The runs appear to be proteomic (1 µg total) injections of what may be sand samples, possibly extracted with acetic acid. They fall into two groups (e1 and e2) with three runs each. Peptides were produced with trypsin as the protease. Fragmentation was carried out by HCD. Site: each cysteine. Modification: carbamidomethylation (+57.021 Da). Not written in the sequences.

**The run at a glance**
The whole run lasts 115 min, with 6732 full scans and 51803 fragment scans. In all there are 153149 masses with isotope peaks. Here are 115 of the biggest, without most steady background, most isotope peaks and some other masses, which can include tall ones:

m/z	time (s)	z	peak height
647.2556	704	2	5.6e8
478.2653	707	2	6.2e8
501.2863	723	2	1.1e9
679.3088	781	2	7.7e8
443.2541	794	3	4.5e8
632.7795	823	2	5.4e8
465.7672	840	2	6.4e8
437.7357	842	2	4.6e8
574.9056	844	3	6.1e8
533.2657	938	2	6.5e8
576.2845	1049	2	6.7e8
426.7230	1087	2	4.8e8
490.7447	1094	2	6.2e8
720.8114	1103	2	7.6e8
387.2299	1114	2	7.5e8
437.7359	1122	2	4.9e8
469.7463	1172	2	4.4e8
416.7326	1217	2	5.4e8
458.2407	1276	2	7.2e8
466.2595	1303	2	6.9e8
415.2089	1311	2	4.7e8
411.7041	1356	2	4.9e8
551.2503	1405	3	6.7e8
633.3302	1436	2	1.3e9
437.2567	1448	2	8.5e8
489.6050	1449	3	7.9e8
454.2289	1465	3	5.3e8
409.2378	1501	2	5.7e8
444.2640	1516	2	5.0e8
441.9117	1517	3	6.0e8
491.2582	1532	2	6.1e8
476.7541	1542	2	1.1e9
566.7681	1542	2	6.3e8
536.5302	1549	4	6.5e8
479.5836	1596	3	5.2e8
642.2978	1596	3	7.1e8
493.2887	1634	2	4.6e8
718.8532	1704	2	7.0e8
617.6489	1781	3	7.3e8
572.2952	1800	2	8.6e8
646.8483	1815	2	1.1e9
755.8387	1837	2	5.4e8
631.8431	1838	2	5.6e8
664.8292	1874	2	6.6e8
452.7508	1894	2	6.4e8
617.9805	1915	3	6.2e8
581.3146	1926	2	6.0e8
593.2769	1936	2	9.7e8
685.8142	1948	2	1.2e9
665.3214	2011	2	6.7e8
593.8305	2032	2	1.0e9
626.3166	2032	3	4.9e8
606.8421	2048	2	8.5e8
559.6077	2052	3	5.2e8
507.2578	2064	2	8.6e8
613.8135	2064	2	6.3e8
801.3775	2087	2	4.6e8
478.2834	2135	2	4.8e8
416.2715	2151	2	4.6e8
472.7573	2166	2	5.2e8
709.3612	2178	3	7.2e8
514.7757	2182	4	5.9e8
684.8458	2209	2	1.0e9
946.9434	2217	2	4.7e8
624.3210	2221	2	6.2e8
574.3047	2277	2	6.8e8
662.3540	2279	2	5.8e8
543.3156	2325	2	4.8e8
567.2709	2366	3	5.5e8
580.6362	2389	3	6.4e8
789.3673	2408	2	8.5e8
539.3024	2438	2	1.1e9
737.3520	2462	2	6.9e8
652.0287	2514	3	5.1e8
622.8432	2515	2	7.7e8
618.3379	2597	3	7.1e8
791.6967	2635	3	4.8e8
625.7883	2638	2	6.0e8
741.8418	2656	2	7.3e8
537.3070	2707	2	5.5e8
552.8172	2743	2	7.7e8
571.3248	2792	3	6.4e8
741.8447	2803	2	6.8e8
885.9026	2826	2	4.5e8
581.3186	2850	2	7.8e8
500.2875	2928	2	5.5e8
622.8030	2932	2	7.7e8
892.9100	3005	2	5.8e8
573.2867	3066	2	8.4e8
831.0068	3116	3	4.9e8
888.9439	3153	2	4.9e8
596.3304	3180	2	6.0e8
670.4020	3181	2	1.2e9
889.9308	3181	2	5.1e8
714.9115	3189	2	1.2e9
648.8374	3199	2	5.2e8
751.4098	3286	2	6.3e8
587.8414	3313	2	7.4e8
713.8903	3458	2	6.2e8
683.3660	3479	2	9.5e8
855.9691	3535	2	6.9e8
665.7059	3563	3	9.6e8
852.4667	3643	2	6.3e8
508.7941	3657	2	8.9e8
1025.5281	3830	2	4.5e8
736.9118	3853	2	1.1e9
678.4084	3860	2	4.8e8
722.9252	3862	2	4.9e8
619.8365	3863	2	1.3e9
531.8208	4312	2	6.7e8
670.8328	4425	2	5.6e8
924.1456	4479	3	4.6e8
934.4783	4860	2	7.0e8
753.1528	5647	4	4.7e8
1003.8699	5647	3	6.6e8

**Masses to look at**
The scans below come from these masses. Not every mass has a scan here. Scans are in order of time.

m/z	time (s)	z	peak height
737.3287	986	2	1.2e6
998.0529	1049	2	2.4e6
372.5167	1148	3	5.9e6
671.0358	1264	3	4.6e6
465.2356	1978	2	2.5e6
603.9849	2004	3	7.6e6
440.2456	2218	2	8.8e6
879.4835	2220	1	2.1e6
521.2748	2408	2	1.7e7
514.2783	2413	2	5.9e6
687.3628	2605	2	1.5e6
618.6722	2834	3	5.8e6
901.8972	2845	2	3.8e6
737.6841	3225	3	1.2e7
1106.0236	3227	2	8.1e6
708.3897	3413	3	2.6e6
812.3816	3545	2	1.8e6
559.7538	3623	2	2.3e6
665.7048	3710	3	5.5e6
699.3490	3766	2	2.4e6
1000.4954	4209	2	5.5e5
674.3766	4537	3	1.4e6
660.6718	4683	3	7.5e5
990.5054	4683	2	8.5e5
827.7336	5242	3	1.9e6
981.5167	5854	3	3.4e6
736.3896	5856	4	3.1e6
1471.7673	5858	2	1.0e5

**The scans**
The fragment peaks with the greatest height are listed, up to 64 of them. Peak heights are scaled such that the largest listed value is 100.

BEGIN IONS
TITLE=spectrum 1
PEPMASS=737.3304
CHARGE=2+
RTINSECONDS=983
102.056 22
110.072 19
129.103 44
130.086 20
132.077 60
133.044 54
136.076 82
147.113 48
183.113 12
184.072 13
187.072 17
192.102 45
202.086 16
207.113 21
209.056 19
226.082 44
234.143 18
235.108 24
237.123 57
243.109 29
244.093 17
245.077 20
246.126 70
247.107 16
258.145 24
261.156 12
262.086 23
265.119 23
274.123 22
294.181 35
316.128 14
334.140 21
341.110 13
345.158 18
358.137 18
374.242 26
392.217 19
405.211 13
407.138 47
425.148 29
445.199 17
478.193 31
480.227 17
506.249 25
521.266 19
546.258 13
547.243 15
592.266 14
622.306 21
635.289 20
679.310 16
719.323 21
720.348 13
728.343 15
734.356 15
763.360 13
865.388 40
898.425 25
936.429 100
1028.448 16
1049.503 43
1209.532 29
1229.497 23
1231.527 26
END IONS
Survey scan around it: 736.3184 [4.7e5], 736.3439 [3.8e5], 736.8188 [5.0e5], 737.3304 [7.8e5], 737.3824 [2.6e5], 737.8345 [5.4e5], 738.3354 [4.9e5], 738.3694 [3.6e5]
Identified fragments: immonium E 102.06 | y1-H2O 129.10 | y1-NH3 130.09 | immonium C(cam) 133.04 | immonium Y 136.08 | y1 147.11 | y2 234.14 | a2 237.12 | b2-H2O 247.11 | b2 265.12 | int(CIA) 345.16 | y4 392.22 | b3-H2O 407.14 | b3 425.15 | y6 622.31 | y7-NH3 719.32 | y8 865.39 | y9 936.43 | y10 1049.50 | y11 1209.53
Candidate peptides: {"YTCIAENTEGTSK": "almost certain"}
Probably mixed in: NQDSEYVETEEK, charge 2, m/z 735.82; its peaks: b2 243.11 | b3 358.14 | y4 506.25 | y5 635.29 | y6 734.36

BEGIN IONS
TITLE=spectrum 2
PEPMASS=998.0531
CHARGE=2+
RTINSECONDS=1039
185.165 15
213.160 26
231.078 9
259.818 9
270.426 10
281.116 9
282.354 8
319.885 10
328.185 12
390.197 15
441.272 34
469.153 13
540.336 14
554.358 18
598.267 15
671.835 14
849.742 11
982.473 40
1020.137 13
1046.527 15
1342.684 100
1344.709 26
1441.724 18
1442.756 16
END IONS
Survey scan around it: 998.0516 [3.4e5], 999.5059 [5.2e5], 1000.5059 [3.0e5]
Identified fragments: a2 185.17 | b2 213.16 | int(VLD) 328.19 | b4 441.27 | b5 554.36 | y12^2 671.84 | y12 1342.68 | y13 1441.72
Candidate peptides: {"LVLDIVPTVATTHVTEMR": "about even"}

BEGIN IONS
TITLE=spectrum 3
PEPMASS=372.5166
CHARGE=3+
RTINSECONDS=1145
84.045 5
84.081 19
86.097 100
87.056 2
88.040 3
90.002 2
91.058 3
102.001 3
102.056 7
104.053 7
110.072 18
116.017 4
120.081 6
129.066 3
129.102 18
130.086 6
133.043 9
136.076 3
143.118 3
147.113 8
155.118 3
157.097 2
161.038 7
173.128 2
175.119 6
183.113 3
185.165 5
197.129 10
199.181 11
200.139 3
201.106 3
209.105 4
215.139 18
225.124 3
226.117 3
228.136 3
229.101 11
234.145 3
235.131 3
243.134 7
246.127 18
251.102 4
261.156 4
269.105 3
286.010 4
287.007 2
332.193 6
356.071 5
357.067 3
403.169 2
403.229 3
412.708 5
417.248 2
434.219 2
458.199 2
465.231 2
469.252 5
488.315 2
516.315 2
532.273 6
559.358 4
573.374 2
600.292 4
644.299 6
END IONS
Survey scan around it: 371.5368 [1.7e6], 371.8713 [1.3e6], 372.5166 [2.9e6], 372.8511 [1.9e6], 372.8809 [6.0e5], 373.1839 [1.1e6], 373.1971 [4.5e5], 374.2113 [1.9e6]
Identified fragments: immonium E-H2O 84.05 | immonium K-NH3 84.08 | immonium L/I 86.10 | immonium N 87.06 | immonium E 102.06 | immonium M 104.05 | immonium H 110.07 | y1-H2O 129.10 | y1-NH3 130.09 | a1 133.04 | y1 147.11 | int(HA) 209.11 | int(IE-CO) 215.14 | int(IE-H2O) 225.12 | y4^2 235.13 | int(IE) 243.13 | a2 246.13 | y2 261.16 | int(MH) 269.11 | y3 332.19 | b3 403.17 | y7-H2O^2 412.71 | y4 469.25 | y5 600.29
Candidate peptides: {"CIELMHANK": "almost certain"}

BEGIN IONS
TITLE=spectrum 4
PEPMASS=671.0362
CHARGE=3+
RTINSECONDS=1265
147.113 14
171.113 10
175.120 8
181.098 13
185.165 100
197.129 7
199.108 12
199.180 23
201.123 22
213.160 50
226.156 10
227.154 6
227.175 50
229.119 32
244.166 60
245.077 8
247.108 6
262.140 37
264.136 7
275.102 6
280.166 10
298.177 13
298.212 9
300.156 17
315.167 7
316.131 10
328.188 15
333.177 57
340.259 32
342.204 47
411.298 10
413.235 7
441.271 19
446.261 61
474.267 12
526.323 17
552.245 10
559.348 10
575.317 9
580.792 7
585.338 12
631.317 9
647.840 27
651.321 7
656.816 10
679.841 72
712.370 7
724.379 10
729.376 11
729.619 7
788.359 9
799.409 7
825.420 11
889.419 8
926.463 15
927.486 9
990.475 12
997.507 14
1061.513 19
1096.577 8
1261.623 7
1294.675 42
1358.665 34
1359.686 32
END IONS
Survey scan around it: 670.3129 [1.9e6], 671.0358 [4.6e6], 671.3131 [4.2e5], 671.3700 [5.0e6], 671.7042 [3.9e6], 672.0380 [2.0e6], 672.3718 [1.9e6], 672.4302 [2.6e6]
Identified fragments: y1 175.12 | a2 185.17 | b2 213.16 | int(VPT-H2O) 280.17 | int(VPT) 298.18 | int(VLD) 328.19 | int(LDI) 342.20 | b4 441.27 | y4 552.25 | y10^2 580.79 | y11^2 631.32 | y12-CH4SO^2 647.84 | y5 651.32 | y12^2 679.84 | y6-CH4SO 724.38 | y13^2 729.38 | y7-CH4SO 825.42 | y7 889.42 | y8 990.48 | y9-CH4SO 997.51 | y9 1061.51 | y10-CH4SO 1096.58 | y11 1261.62 | y12-CH4SO 1294.68 | y12 1358.67
Candidate peptides: {"LVLDIVPTVATTHVTEM[+15.9949]R": "almost certain"}

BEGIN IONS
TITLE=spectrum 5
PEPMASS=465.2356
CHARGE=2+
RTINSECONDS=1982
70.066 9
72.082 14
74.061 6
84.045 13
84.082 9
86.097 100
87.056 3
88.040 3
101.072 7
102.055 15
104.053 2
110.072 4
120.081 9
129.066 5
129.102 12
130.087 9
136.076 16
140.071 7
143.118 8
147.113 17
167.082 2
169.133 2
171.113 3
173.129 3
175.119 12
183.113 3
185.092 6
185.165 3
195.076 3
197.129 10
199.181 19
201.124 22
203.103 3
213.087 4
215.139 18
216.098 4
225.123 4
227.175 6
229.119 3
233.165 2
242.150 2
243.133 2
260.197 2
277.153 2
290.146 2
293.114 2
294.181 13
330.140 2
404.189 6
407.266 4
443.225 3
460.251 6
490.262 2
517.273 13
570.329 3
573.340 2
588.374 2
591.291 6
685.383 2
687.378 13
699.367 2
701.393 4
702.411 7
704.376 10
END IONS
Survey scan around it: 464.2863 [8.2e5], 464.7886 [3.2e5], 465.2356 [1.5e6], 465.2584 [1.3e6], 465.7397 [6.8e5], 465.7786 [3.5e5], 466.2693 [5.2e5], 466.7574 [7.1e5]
Identified fragments: immonium T 74.06 | immonium E-H2O 84.05 | immonium K-NH3 84.08 | immonium L/I 86.10 | a1 102.06 | immonium F 120.08 | y1-H2O 129.10 | y1-NH3 130.09 | immonium Y 136.08 | y1 147.11 | a2 203.10 | b2-H2O 213.09 | y2-NH3 277.15 | y2 294.18 | y3 407.27 | y4 570.33 | y5 699.37
Candidate peptides: {"ETEYLFK": "almost certain"}

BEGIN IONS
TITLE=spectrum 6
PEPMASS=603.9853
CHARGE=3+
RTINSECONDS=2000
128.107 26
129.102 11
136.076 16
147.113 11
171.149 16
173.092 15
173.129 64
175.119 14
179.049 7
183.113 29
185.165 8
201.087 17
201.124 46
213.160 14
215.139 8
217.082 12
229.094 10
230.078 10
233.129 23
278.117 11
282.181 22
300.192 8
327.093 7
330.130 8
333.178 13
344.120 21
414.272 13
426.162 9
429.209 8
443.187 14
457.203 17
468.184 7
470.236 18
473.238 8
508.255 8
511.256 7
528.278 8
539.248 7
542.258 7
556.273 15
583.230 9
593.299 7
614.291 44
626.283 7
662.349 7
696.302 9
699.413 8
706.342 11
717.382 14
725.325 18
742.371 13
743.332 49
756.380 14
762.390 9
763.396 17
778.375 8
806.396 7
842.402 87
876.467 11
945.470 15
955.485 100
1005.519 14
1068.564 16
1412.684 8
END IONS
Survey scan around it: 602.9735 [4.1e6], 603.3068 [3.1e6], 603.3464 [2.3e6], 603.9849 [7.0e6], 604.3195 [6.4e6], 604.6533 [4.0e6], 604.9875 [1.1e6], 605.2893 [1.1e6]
Identified fragments: y1-H2O 129.10 | y1 147.11 | a2 173.13 | b2-H2O 183.11 | int(IV-CO) 185.17 | b2 201.12 | int(IV) 213.16 | int(NN) 229.09 | int(DN) 230.08 | b3-H2O 282.18 | b3 300.19 | y3 333.18 | int(DNN) 344.12 | int(VDNN) 443.19 | int(DNNI) 457.20 | y4 470.24 | y6 614.29 | y13^2 706.34 | y7-H2O 725.33 | b7 742.37 | y7 743.33 | y8 842.40 | y9 955.49 | y10 1068.56
Candidate peptides: {"VTVVDNNIIVEGSHGEK": "almost certain"}

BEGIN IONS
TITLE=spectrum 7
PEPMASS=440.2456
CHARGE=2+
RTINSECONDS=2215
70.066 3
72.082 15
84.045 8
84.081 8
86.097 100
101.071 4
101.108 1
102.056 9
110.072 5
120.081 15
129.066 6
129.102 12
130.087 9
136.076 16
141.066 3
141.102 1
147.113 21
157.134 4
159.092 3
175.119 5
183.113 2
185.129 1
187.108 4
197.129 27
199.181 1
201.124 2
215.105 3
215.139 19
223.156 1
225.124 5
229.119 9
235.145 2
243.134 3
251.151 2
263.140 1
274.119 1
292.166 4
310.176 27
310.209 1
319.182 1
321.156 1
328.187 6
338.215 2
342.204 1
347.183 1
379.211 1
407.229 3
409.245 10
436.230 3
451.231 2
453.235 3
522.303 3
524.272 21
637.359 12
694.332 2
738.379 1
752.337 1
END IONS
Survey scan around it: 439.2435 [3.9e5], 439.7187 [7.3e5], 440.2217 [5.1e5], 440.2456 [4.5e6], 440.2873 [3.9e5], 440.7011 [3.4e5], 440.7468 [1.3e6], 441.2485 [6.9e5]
Identified fragments: immonium V 72.08 | immonium E-H2O 84.05 | immonium K-NH3 84.08 | immonium L/I 86.10 | immonium K 101.11 | a1 102.06 | y1-H2O 129.10 | y1-NH3 130.09 | immonium Y 136.08 | y1 147.11 | int(LD-CO) 201.12 | a2 215.14 | b2-H2O 225.12 | int(LD) 229.12 | int(VY-CO) 235.15 | b2 243.13 | int(VY) 263.14 | y2-H2O 292.17 | y2 310.18 | y5^2 319.18 | int(LDV) 328.19 | int(LLD) 342.20 | y3 409.25 | b4-H2O 453.24 | y4 524.27 | y5 637.36
Candidate peptides: {"ELLDVYK": "almost certain"}

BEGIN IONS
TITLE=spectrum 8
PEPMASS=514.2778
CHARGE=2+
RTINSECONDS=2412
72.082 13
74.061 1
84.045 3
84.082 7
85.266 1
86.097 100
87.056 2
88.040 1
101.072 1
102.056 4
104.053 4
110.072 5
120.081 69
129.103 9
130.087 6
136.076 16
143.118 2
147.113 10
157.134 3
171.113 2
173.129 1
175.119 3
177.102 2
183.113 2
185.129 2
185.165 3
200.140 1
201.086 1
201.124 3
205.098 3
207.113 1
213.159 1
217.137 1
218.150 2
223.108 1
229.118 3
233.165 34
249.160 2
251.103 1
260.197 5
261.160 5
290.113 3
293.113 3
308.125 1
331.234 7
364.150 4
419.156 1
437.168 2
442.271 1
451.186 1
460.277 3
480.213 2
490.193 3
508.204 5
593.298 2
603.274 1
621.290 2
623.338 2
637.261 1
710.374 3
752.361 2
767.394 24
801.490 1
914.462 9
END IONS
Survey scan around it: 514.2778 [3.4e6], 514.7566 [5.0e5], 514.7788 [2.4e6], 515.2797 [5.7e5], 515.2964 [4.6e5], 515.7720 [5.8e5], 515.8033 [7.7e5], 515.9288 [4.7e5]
Identified fragments: immonium E-H2O 84.05 | immonium K-NH3 84.08 | immonium L/I 86.10 | immonium E 102.06 | immonium F 120.08 | y1-H2O 129.10 | y1-NH3 130.09 | immonium Y 136.08 | y1 147.11 | int(AL-CO) 157.13 | int(FG-CO) 177.10 | int(AL) 185.13 | int(EA) 201.09 | int(FG) 205.10 | int(SY-CO) 223.11 | a2 233.17 | int(SY) 251.10 | y2 260.20 | b2 261.16 | int(GSY-H2O) 290.11 | int(YE) 293.11 | int(GSY) 308.13 | y3 331.23 | int(YEA) 364.15 | int(GSYE) 437.17 | y4-H2O 442.27 | int(SYEA) 451.19 | y4 460.28 | y5 623.34 | y6 710.37 | y7 767.39 | y8 914.46
Candidate peptides: {"LFGSYEALK": "almost certain"}

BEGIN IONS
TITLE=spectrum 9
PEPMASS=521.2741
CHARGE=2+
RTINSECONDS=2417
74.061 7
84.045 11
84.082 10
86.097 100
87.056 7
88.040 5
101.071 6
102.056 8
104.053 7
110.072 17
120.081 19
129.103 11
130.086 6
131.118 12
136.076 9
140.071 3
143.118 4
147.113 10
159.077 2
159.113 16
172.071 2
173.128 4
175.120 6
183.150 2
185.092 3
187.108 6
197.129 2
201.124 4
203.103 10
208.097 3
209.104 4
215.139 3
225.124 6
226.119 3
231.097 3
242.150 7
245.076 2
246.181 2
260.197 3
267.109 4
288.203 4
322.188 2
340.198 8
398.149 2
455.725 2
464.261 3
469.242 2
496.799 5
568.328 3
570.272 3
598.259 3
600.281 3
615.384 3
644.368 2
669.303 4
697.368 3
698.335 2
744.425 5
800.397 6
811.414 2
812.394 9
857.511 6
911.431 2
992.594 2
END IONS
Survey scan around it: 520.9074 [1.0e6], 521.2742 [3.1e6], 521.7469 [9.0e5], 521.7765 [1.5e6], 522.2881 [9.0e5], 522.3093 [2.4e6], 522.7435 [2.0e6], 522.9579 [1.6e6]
Identified fragments: immonium L/I 86.10 | immonium D 88.04 | immonium F 120.08 | immonium Y 136.08 | a2 143.12 | y1 175.12 | b3 242.15 | y2 288.20 | y6 800.40
Candidate peptides: {"AVASDFYLR": "more likely than not"}

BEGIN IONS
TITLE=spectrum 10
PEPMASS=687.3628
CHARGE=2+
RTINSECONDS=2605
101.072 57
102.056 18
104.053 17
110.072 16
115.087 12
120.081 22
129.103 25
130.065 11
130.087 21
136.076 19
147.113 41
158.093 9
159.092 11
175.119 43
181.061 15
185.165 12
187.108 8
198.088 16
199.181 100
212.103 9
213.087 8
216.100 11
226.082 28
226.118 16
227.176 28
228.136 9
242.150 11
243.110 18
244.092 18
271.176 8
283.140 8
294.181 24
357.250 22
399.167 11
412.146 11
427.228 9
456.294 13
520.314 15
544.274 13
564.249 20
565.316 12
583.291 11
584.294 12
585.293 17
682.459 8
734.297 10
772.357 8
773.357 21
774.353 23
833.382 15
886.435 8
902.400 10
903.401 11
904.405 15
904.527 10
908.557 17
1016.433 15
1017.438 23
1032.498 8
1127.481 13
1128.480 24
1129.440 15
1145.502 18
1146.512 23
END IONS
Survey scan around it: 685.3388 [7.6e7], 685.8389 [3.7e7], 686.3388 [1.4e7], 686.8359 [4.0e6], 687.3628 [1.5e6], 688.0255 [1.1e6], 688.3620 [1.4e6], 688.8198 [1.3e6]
Identified fragments: a1 101.07 | y1-H2O 129.10 | y1-NH3 130.09 | immonium Y 136.08 | y1 147.11 | a2 216.10 | b2-H2O 226.08 | b2 244.09 | int(PQG) 283.14 | y3 357.25 | y4 520.31 | y10^2 565.32
Candidate peptides: {"QDPQGLVDYPLK selected as M+1": "highly likely"}

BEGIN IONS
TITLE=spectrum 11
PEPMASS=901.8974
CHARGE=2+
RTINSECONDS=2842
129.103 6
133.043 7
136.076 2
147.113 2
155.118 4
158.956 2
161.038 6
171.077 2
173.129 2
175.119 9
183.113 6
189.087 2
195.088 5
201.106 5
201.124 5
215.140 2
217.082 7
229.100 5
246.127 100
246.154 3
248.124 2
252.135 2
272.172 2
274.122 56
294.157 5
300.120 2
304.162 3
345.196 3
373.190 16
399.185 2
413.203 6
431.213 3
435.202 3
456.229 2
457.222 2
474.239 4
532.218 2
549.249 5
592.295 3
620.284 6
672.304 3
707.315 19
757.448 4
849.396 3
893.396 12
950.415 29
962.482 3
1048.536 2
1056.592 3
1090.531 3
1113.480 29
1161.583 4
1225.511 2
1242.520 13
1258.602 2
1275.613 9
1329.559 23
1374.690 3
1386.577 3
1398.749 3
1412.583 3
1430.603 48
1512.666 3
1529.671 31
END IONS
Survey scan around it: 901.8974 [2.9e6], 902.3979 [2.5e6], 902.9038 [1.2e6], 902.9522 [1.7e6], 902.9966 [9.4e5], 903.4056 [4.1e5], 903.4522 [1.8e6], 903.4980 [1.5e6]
Identified fragments: a1 133.04 | immonium Y 136.08 | int(TS-H2O) 171.08 | int(VT-CO) 173.13 | y1 175.12 | int(VT-H2O) 183.11 | int(TS) 189.09 | int(VT) 201.12 | int(SE) 217.08 | a2 246.13 | b2 274.12 | y2 304.16 | a3 345.20 | b3 373.19 | y3 435.20 | b4-H2O 456.23 | b4 474.24 | y4-NH3 532.22 | y4 549.25 | y5 620.28 | b6-H2O 672.30 | y6 707.32 | y7 893.40 | y8 950.42 | y9 1113.48 | y10 1242.52 | y11 1329.56 | y12-H2O 1412.58 | y12 1430.60 | y13 1529.67
Candidate peptides: {"CIVTSEYGWSANMER": "almost certain"}

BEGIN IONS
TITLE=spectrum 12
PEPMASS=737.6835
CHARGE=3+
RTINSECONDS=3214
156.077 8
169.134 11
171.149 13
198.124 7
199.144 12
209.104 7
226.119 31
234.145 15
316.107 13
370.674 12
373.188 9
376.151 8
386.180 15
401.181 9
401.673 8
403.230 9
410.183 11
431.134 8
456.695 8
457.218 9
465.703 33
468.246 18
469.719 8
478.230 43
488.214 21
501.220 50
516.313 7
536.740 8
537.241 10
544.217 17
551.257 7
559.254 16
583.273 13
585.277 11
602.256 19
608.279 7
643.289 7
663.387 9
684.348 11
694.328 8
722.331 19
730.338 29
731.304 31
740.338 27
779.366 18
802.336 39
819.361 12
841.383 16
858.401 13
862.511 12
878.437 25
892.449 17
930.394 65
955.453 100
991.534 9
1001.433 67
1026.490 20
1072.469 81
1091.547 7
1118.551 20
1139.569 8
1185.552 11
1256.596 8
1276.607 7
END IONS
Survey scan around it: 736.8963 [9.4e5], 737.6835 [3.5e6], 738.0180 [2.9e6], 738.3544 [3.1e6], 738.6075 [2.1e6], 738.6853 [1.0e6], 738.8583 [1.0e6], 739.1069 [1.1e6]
Identified fragments: int(PQ-CO) 198.12 | int(AH) 209.10 | int(PQ) 226.12 | y2 234.15 | int(PQF) 373.19 | b3-H2O 376.15 | b7^2 401.67 | b8-H2O^2 456.70 | b8^2 465.70 | y4 468.25 | y8-NH3^2 469.72 | y8^2 478.23 | int(PQFD) 488.21 | b9^2 501.22 | b10^2 536.74 | b10^2 isotope 537.24 | int(PQFDA) 559.25 | y5 583.27 | b5 602.26 | y6 730.34 | b6 731.30 | b7 802.34 | y7-NH3 841.38 | y7 858.40 | b8 930.39 | y8 955.45 | b9 1001.43 | y9 1026.49 | b10 1072.47 | y10 1139.57 | b11 1185.55 | b12 1256.60
Candidate peptides: {"[+42.0106]-SYTAHEAQAALAPQFDAYSK": "almost certain"}

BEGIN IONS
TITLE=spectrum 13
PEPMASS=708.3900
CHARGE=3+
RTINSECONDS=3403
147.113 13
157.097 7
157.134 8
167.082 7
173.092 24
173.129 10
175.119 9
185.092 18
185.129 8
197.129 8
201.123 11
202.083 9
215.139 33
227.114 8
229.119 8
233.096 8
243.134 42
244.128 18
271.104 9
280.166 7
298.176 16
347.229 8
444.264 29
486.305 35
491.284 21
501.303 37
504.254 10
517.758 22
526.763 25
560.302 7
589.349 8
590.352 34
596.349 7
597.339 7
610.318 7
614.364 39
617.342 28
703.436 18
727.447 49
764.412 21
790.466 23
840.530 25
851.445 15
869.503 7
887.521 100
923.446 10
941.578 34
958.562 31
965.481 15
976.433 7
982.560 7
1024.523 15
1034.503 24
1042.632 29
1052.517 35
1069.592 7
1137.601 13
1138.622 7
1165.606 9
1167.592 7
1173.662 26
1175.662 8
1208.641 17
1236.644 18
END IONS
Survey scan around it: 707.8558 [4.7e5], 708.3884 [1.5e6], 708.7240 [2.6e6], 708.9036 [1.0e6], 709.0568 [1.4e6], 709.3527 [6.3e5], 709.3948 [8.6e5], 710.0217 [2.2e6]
Identified fragments: y1 147.11 | int(VG) 157.10 | int(LA-CO) 157.13 | int(PS-H2O) 167.08 | int(SL-CO) 173.13 | int(PS) 185.09 | int(LA) 185.13 | int(SL) 201.12 | int(SN) 202.08 | b2-NH3 227.11 | int(VGS) 244.13 | int(PSI-H2O) 280.17 | int(PSI) 298.18 | y3 347.23 | y9^2 444.26 | y5 491.28 | b4 504.25 | b9-H2O^2 517.76 | b9^2 526.76 | a5 589.35 | y6 590.35 | b11-NH3^2 610.32 | b5 617.34 | y7 703.44 | b6 764.41 | y8 790.47 | b7 851.45 | y9-H2O 869.50 | y9 887.52 | y10 958.56 | b8 965.48 | a9 1024.52 | b9-H2O 1034.50 | b9 1052.52 | a10 1137.60 | b10 1165.61 | a11 1208.64 | b11 1236.64
Candidate peptides: {"SRPYLFSNSLAPSIVGSSIK": "almost certain"}
Probably mixed in: LEMTTLIQPITR, charge 2, m/z 708.40; its peaks: y1 175.12 | b2 243.13 | y4 486.31 | y5 614.36 | y6 727.45 | y7 840.53 | y8 941.58 | y9 1042.63 | y10 1173.66

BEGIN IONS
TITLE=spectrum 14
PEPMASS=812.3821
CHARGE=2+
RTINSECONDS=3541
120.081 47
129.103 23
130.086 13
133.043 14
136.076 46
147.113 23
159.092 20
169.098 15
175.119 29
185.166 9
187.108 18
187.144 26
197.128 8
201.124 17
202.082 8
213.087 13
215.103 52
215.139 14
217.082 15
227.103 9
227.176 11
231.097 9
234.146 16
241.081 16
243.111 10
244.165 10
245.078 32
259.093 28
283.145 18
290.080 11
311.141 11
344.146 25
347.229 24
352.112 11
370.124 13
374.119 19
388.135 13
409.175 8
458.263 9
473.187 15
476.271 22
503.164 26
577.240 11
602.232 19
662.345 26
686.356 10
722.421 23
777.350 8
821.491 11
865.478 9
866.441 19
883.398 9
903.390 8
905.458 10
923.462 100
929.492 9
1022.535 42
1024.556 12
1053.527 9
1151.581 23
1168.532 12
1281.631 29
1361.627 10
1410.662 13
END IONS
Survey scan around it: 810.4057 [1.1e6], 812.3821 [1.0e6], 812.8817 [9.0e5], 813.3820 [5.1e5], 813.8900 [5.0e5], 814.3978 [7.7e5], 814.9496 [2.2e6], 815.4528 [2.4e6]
Identified fragments: immonium F 120.08 | y1-H2O 129.10 | y1-NH3 130.09 | y1 147.11 | immonium W 159.09 | a2 187.11 | int(LS) 201.12 | b2 215.10 | int(DE-CO) 217.08 | int(EE-CO) 231.10 | y2 234.15 | int(EE-H2O) 241.08 | int(DE) 245.08 | int(EE) 259.09 | b3 344.15 | y3 347.23 | int(EEE-H2O) 370.12 | int(DEE) 374.12 | int(EEE) 388.14 | y4-H2O 458.26 | b4 473.19 | y4 476.27 | int(DEEE) 503.16 | b5 602.23 | y5 662.35 | y7 866.44 | y8-H2O 905.46 | y8 923.46 | y9 1022.54 | y10 1151.58
Candidate peptides: {"VDEEEVGGFWELSK": "almost certain"}

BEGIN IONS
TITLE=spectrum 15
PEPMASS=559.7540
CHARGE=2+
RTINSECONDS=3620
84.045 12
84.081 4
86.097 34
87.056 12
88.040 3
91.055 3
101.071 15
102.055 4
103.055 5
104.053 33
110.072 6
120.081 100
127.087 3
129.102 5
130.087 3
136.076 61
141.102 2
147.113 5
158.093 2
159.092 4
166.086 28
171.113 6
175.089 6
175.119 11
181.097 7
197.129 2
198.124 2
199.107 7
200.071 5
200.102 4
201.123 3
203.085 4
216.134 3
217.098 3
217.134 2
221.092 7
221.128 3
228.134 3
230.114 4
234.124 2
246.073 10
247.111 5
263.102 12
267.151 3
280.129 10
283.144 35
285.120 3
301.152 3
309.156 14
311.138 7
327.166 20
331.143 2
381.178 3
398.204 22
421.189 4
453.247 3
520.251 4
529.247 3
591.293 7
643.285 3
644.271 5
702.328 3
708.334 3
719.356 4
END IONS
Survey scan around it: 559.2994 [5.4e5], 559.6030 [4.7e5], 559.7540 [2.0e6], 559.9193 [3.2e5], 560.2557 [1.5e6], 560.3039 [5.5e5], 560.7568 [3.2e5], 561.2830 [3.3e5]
Identified fragments: immonium Q-NH3 84.05 | immonium N 87.06 | immonium Q 101.07 | immonium M 104.05 | immonium F 120.08 | immonium Y 136.08 | y1 166.09 | int(PT-CO) 171.11 | int(AM-CO) 175.09 | int(PT-H2O) 181.10 | int(PT) 199.11 | int(QA) 200.10 | int(AM) 203.09 | int(TQ) 230.11 | y2-NH3 263.10 | y2 280.13 | a2 283.14 | int(TQA) 301.15 | int(PTQ-H2O) 309.16 | b2 311.14 | int(PTQ) 327.17 | int(QAM) 331.14 | int(PTQA) 398.20 | int(PTQAM) 529.25 | int(PTQAMN) 643.29 | b6 708.33
Candidate peptides: {"YFPTQAMNF": "about even"}

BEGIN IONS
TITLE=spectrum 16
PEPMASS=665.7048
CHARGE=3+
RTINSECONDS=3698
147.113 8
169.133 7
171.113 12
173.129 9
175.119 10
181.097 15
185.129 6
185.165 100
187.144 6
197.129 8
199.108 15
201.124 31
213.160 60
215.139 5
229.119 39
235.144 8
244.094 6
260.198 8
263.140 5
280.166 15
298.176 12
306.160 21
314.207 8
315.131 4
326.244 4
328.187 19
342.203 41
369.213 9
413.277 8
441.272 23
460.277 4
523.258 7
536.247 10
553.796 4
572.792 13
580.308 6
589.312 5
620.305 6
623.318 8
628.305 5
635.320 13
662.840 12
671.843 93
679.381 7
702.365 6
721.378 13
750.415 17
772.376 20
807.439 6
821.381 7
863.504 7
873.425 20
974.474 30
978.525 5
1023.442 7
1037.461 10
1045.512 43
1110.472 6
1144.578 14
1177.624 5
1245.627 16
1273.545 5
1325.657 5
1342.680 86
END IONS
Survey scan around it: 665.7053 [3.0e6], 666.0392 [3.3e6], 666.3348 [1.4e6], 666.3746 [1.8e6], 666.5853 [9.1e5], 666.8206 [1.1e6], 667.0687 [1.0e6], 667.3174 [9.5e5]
Against scan 4, the neutral mass is about 15.99 Da lighter. Shared peaks include that scan's b2, b4 and y1. Shifted by that mass: scan 4's y4 to 536.25, y5 to 635.32, y7 to 873.43, y8 to 974.47, y9 to 1045.51.
Identified fragments: int(VP-CO) 169.13 | int(VA) 171.11 | int(TV-CO) 173.13 | y1 175.12 | int(PT-H2O) 181.10 | a2 185.17 | int(VP) 197.13 | int(PT) 199.11 | int(TV) 201.12 | b2 213.16 | int(LD) 229.12 | int(VPT-H2O) 280.17 | int(VPT) 298.18 | y2 306.16 | b3 326.24 | int(VLD) 328.19 | int(LDI) 342.20 | int(PTVA) 369.21 | a4 413.28 | b4 441.27 | y9^2 523.26 | y4 536.25 | y10^2 572.79 | y11^2 623.32 | y5 635.32 | y12-H2O^2 662.84 | y12^2 671.84 | y13^2 721.38 | y6 772.38 | y7 873.43 | y8 974.47 | y9 1045.51 | y10 1144.58 | y11 1245.63 | y12-NH3 1325.66 | y12 1342.68
Candidate peptides: {"LVLDIVPTVATTHVTEMR": "almost certain"}
Probably mixed in: LTLHDVAIDQALVYSSDSNCAELK, charge 4, m/z 666.33; its peaks: y1 147.11 | b2 215.14 | y2 260.20 | y4 460.28 | b5 580.31 | y5 620.31 | b6 679.38 | b7 750.42 | y7 821.38 | b8 863.50 | b9 978.53 | y9 1023.44 | y10 1110.47 | b11 1177.62 | y11 1273.55

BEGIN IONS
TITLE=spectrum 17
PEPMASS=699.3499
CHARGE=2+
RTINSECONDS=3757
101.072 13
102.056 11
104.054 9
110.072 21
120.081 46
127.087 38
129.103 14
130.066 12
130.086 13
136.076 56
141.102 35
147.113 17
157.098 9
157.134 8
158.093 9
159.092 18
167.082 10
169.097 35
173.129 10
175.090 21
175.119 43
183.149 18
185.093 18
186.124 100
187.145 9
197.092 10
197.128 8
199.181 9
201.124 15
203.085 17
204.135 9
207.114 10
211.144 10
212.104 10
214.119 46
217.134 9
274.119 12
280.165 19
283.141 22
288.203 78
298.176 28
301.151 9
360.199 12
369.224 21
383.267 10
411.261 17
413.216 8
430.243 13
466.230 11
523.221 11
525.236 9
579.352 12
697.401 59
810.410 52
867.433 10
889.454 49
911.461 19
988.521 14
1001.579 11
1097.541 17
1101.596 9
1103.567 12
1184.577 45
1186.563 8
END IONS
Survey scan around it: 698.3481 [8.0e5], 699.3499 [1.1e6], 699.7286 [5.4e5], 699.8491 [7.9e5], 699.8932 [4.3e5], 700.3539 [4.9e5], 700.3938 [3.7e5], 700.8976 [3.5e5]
Identified fragments: immonium F 120.08 | immonium Y 136.08 | y1-NH3 158.09 | immonium W 159.09 | y1 175.12 | a2 186.12 | b2-NH3 197.09 | b2 214.12 | int(SW) 274.12 | b3-H2O 283.14 | y2 288.20 | b3 301.15 | int(PFYD) 523.22 | y6 810.41 | y7 911.46 | y8 1097.54 | y9 1184.58
Candidate peptides: {"NVSWTPFYDIR": "almost certain"}

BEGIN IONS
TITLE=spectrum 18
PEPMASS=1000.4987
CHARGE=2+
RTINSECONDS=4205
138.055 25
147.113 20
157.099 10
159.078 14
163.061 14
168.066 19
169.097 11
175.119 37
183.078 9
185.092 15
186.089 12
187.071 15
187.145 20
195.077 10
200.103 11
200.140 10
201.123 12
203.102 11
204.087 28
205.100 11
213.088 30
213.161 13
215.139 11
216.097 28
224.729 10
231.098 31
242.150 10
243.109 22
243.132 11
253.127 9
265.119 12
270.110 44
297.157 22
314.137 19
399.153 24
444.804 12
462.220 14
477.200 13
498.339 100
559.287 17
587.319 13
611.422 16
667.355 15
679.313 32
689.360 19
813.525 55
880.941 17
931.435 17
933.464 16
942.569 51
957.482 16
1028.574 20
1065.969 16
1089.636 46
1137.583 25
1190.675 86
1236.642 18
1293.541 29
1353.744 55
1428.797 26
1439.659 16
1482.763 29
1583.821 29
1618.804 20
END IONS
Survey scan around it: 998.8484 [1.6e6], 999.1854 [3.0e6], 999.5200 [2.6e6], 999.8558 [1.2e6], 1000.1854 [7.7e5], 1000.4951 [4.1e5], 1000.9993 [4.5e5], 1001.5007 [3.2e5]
Identified fragments: a2 159.08 | y1 175.12 | int(TT-H2O) 185.09 | b2 187.07 | int(TL-CO) 187.15 | int(TT) 203.10 | int(ET-H2O) 213.09 | int(TL) 215.14 | int(ET) 231.10 | int(YT) 265.12 | b3-H2O 270.11 | b4-H2O 399.15 | y4 498.34 | y10-NH3^2 587.32 | y5 611.42 | y7 813.53 | y8 942.57 | y9 1089.64 | y10 1190.68 | y11 1353.74 | y12 1482.76 | y13 1583.82
Candidate peptides: {"GETETEYTFETTLPLLR": "almost certain"}

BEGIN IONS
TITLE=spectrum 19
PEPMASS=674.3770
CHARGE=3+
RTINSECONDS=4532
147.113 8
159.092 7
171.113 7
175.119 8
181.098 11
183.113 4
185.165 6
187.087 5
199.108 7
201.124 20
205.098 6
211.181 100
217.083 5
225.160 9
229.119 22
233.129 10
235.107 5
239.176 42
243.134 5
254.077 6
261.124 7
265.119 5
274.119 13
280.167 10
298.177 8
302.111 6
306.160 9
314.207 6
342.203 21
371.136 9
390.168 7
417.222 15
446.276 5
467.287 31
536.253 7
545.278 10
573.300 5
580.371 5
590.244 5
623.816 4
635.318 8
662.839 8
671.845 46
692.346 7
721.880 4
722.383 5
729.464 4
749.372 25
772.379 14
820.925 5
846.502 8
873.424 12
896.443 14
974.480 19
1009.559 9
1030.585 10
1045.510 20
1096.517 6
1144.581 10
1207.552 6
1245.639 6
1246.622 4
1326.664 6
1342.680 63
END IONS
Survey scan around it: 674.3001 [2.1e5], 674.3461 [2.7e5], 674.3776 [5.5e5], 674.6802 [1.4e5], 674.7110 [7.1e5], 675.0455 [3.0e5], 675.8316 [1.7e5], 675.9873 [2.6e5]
Compared with scan 16, this peptide measures about 26.02 Da heavier. The peaks in common include scan 16's y6, y7, y8, y9, y10, y11, y12 and y12^2. Shifted by that mass: scan 16's b2 to 239.18, b4 to 467.29.
Identified fragments: int(VA) 171.11 | y1 175.12 | int(PT-H2O) 181.10 | int(TV-H2O) 183.11 | int(PT) 199.11 | int(TV) 201.12 | a2 211.18 | int(LD) 229.12 | b2 239.18 | int(VPT-H2O) 280.17 | int(VPT) 298.18 | y2 306.16 | int(LDI) 342.20 | b4 467.29 | y4 536.25 | b5 580.37 | y5 635.32 | y12-H2O^2 662.84 | y12^2 671.85 | y6 772.38 | y7 873.42 | y8 974.48 | y9 1045.51 | y10 1144.58 | y11 1245.64 | y12 1342.68
Candidate peptides: {"[+26.0157]-LVLDIVPTVATTHVTEMR": "highly likely"}

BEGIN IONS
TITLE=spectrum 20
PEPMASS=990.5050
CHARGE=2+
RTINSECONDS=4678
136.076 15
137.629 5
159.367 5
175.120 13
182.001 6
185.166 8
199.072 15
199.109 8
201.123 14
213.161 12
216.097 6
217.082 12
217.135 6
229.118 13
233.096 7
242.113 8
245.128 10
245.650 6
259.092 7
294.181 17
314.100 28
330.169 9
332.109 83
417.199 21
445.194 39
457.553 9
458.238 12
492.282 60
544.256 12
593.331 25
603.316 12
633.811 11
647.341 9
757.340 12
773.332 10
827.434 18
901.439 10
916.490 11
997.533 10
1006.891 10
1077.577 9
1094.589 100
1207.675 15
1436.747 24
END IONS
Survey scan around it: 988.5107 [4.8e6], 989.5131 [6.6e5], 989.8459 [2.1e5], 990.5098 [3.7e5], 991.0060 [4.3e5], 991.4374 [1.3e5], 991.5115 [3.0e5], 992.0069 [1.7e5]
Identified fragments: int(LV-CO) 185.17 | b2-H2O 199.07 | int(TP) 199.11 | int(LS) 201.12 | int(LV) 213.16 | b2 217.08 | int(DL) 229.12 | y2 294.18 | b3-H2O 314.10 | b3 332.11 | a4 417.20 | b4 445.19 | y4 492.28 | b5 544.26 | y5 593.33 | int(PGLSFT) 603.32 | b7 773.33 | y7 827.43 | y9 997.53 | y10 1094.59 | y11 1207.68 | y13 1436.75
Candidate peptides: {"DTDLVNDLPGLSFTPTFK": "almost certain"}

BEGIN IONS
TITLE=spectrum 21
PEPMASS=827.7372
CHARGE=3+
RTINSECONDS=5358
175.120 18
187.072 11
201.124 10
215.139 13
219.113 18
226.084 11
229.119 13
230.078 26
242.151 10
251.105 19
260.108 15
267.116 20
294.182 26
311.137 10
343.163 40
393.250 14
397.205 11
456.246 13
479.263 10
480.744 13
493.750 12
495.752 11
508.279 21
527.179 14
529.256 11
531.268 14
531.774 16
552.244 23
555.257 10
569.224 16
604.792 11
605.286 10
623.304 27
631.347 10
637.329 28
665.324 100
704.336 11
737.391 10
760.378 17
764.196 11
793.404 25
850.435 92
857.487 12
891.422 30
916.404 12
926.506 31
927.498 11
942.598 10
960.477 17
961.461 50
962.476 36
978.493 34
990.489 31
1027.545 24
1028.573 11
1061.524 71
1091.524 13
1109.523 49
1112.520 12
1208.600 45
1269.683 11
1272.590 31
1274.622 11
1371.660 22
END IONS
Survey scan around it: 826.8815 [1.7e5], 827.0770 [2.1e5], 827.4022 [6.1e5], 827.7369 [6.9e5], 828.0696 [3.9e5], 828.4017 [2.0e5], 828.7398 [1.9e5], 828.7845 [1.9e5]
Identified fragments: none
Candidate peptides: unknown

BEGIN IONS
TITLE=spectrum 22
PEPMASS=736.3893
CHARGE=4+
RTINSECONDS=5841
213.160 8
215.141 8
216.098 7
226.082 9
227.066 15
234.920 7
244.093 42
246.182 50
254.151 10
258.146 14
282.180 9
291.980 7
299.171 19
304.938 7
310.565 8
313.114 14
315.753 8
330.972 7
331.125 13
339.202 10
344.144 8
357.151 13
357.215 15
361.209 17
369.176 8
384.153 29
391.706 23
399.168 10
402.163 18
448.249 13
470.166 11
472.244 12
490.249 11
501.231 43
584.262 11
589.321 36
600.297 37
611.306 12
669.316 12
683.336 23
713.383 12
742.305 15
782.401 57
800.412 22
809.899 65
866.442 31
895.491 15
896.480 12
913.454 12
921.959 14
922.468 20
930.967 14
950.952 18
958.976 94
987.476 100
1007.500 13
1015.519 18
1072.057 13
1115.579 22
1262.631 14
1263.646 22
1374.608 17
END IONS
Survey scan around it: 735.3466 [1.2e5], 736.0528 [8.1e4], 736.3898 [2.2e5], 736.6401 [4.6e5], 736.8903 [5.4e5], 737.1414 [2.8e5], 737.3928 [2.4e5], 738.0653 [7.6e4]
Identified fragments: int(VL) 213.16 | a2 216.10 | b2-H2O 226.08 | b2-NH3 227.07 | b2 244.09 | y2 246.18 | int(SAV) 258.15 | int(LGQ) 299.17 | b3-H2O 313.11 | b3 331.13 | int(DVE) 344.14 | int(GNNA) 357.15 | int(SAVV) 357.22 | y3 361.21 | b4-H2O 384.15 | int(PWD) 399.17 | b4 402.16 | y4-H2O 472.24 | y4 490.25 | b5 501.23 | y5 589.32 | b6 600.30 | b7 713.38 | int(PWDVED) 742.31 | b8-H2O 782.40 | b8 800.41 | y14^2 809.90 | y15^2 866.44 | b9-H2O 895.49 | b9-NH3 896.48 | y16-NH3^2 921.96 | y16-NH3^2 isotope 922.47 | y17^2 958.98 | y8 987.48 | y18^2 1015.52 | y19^2 1072.06 | y9 1115.58 | y10 1262.63
Candidate peptides: {"DQSAVVLSLLGQLGNNAFKPWDVEDVK": "almost certain"}

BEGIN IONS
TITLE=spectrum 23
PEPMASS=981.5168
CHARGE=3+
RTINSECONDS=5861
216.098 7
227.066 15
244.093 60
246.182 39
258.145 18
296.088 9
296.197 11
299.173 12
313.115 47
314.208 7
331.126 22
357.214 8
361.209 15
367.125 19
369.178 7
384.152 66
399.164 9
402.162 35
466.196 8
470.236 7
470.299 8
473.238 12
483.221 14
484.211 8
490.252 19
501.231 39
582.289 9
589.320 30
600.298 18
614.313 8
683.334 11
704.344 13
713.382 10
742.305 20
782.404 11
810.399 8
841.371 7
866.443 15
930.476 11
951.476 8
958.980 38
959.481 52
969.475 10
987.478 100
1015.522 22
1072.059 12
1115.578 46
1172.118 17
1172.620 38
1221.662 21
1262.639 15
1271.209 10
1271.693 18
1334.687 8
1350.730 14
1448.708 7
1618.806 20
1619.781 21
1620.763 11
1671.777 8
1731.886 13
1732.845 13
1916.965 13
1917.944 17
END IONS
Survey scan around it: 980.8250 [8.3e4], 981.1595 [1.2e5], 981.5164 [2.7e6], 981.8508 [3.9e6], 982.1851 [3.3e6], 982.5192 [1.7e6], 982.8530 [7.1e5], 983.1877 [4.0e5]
The same neutral mass as scan 22, at another charge and at about the same time. Recurring here: that scan's y5, y8, y9, y10, y15^2, y17^2, y18^2 and y19^2.
Identified fragments: a2 216.10 | b2-NH3 227.07 | b2 244.09 | y2 246.18 | int(SAV) 258.15 | int(LSL-H2O) 296.20 | int(LGQ) 299.17 | b3-H2O 313.12 | int(LSL) 314.21 | b3 331.13 | int(SAVV) 357.21 | y3 361.21 | b4-H2O 384.15 | int(PWD) 399.16 | b4 402.16 | a5 473.24 | b5-H2O 483.22 | b5-NH3 484.21 | y4 490.25 | b5 501.23 | b6-H2O 582.29 | y5 589.32 | b6 600.30 | y6 704.34 | b7 713.38 | int(PWDVED) 742.31 | b8-H2O 782.40 | y15^2 866.44 | y16^2 930.48 | y17^2 958.98 | y17^2 isotope 959.48 | y8-H2O 969.48 | y8 987.48 | y18^2 1015.52 | y19^2 1072.06 | y9 1115.58 | y21^2 1172.12 | y21^2 isotope 1172.62 | y22^2 1221.66 | y10 1262.64 | y23^2 1271.21 | y14 1618.81 | y15 1731.89 | y17 1916.97
Candidate peptides: {"DQSAVVLSLLGQLGNNAFKPWDVEDVK": "almost certain"}

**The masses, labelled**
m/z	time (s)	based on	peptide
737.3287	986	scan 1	YTCIAENTEGTSK
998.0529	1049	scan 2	LVLDIVPTVATTHVTEMR (uncertain)
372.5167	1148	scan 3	CIELMHANK
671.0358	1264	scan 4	LVLDIVPTVATTHVTEM[+15.9949]R
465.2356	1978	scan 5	ETEYLFK
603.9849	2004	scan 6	VTVVDNNIIVEGSHGEK
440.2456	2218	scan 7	ELLDVYK
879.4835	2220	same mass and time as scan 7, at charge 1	ELLDVYK
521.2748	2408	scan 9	AVASDFYLR (uncertain)
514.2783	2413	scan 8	LFGSYEALK
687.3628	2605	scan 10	QDPQGLVDYPLK selected as M+1
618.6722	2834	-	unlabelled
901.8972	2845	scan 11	CIVTSEYGWSANMER
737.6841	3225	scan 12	[+42.0106]-SYTAHEAQAALAPQFDAYSK
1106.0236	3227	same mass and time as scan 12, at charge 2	[+42.0106]-SYTAHEAQAALAPQFDAYSK
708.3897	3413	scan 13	SRPYLFSNSLAPSIVGSSIK
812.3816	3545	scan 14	VDEEEVGGFWELSK
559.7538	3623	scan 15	YFPTQAMNF (only a guess)
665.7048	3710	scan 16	LVLDIVPTVATTHVTEMR
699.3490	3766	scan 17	NVSWTPFYDIR
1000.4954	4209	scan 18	GETETEYTFETTLPLLR
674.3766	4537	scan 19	[+26.0157]-LVLDIVPTVATTHVTEMR
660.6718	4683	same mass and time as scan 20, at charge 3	DTDLVNDLPGLSFTPTFK
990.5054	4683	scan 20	DTDLVNDLPGLSFTPTFK
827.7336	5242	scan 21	unlabelled
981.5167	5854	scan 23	DQSAVVLSLLGQLGNNAFKPWDVEDVK
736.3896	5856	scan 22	DQSAVVLSLLGQLGNNAFKPWDVEDVK
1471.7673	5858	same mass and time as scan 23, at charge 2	DQSAVVLSLLGQLGNNAFKPWDVEDVK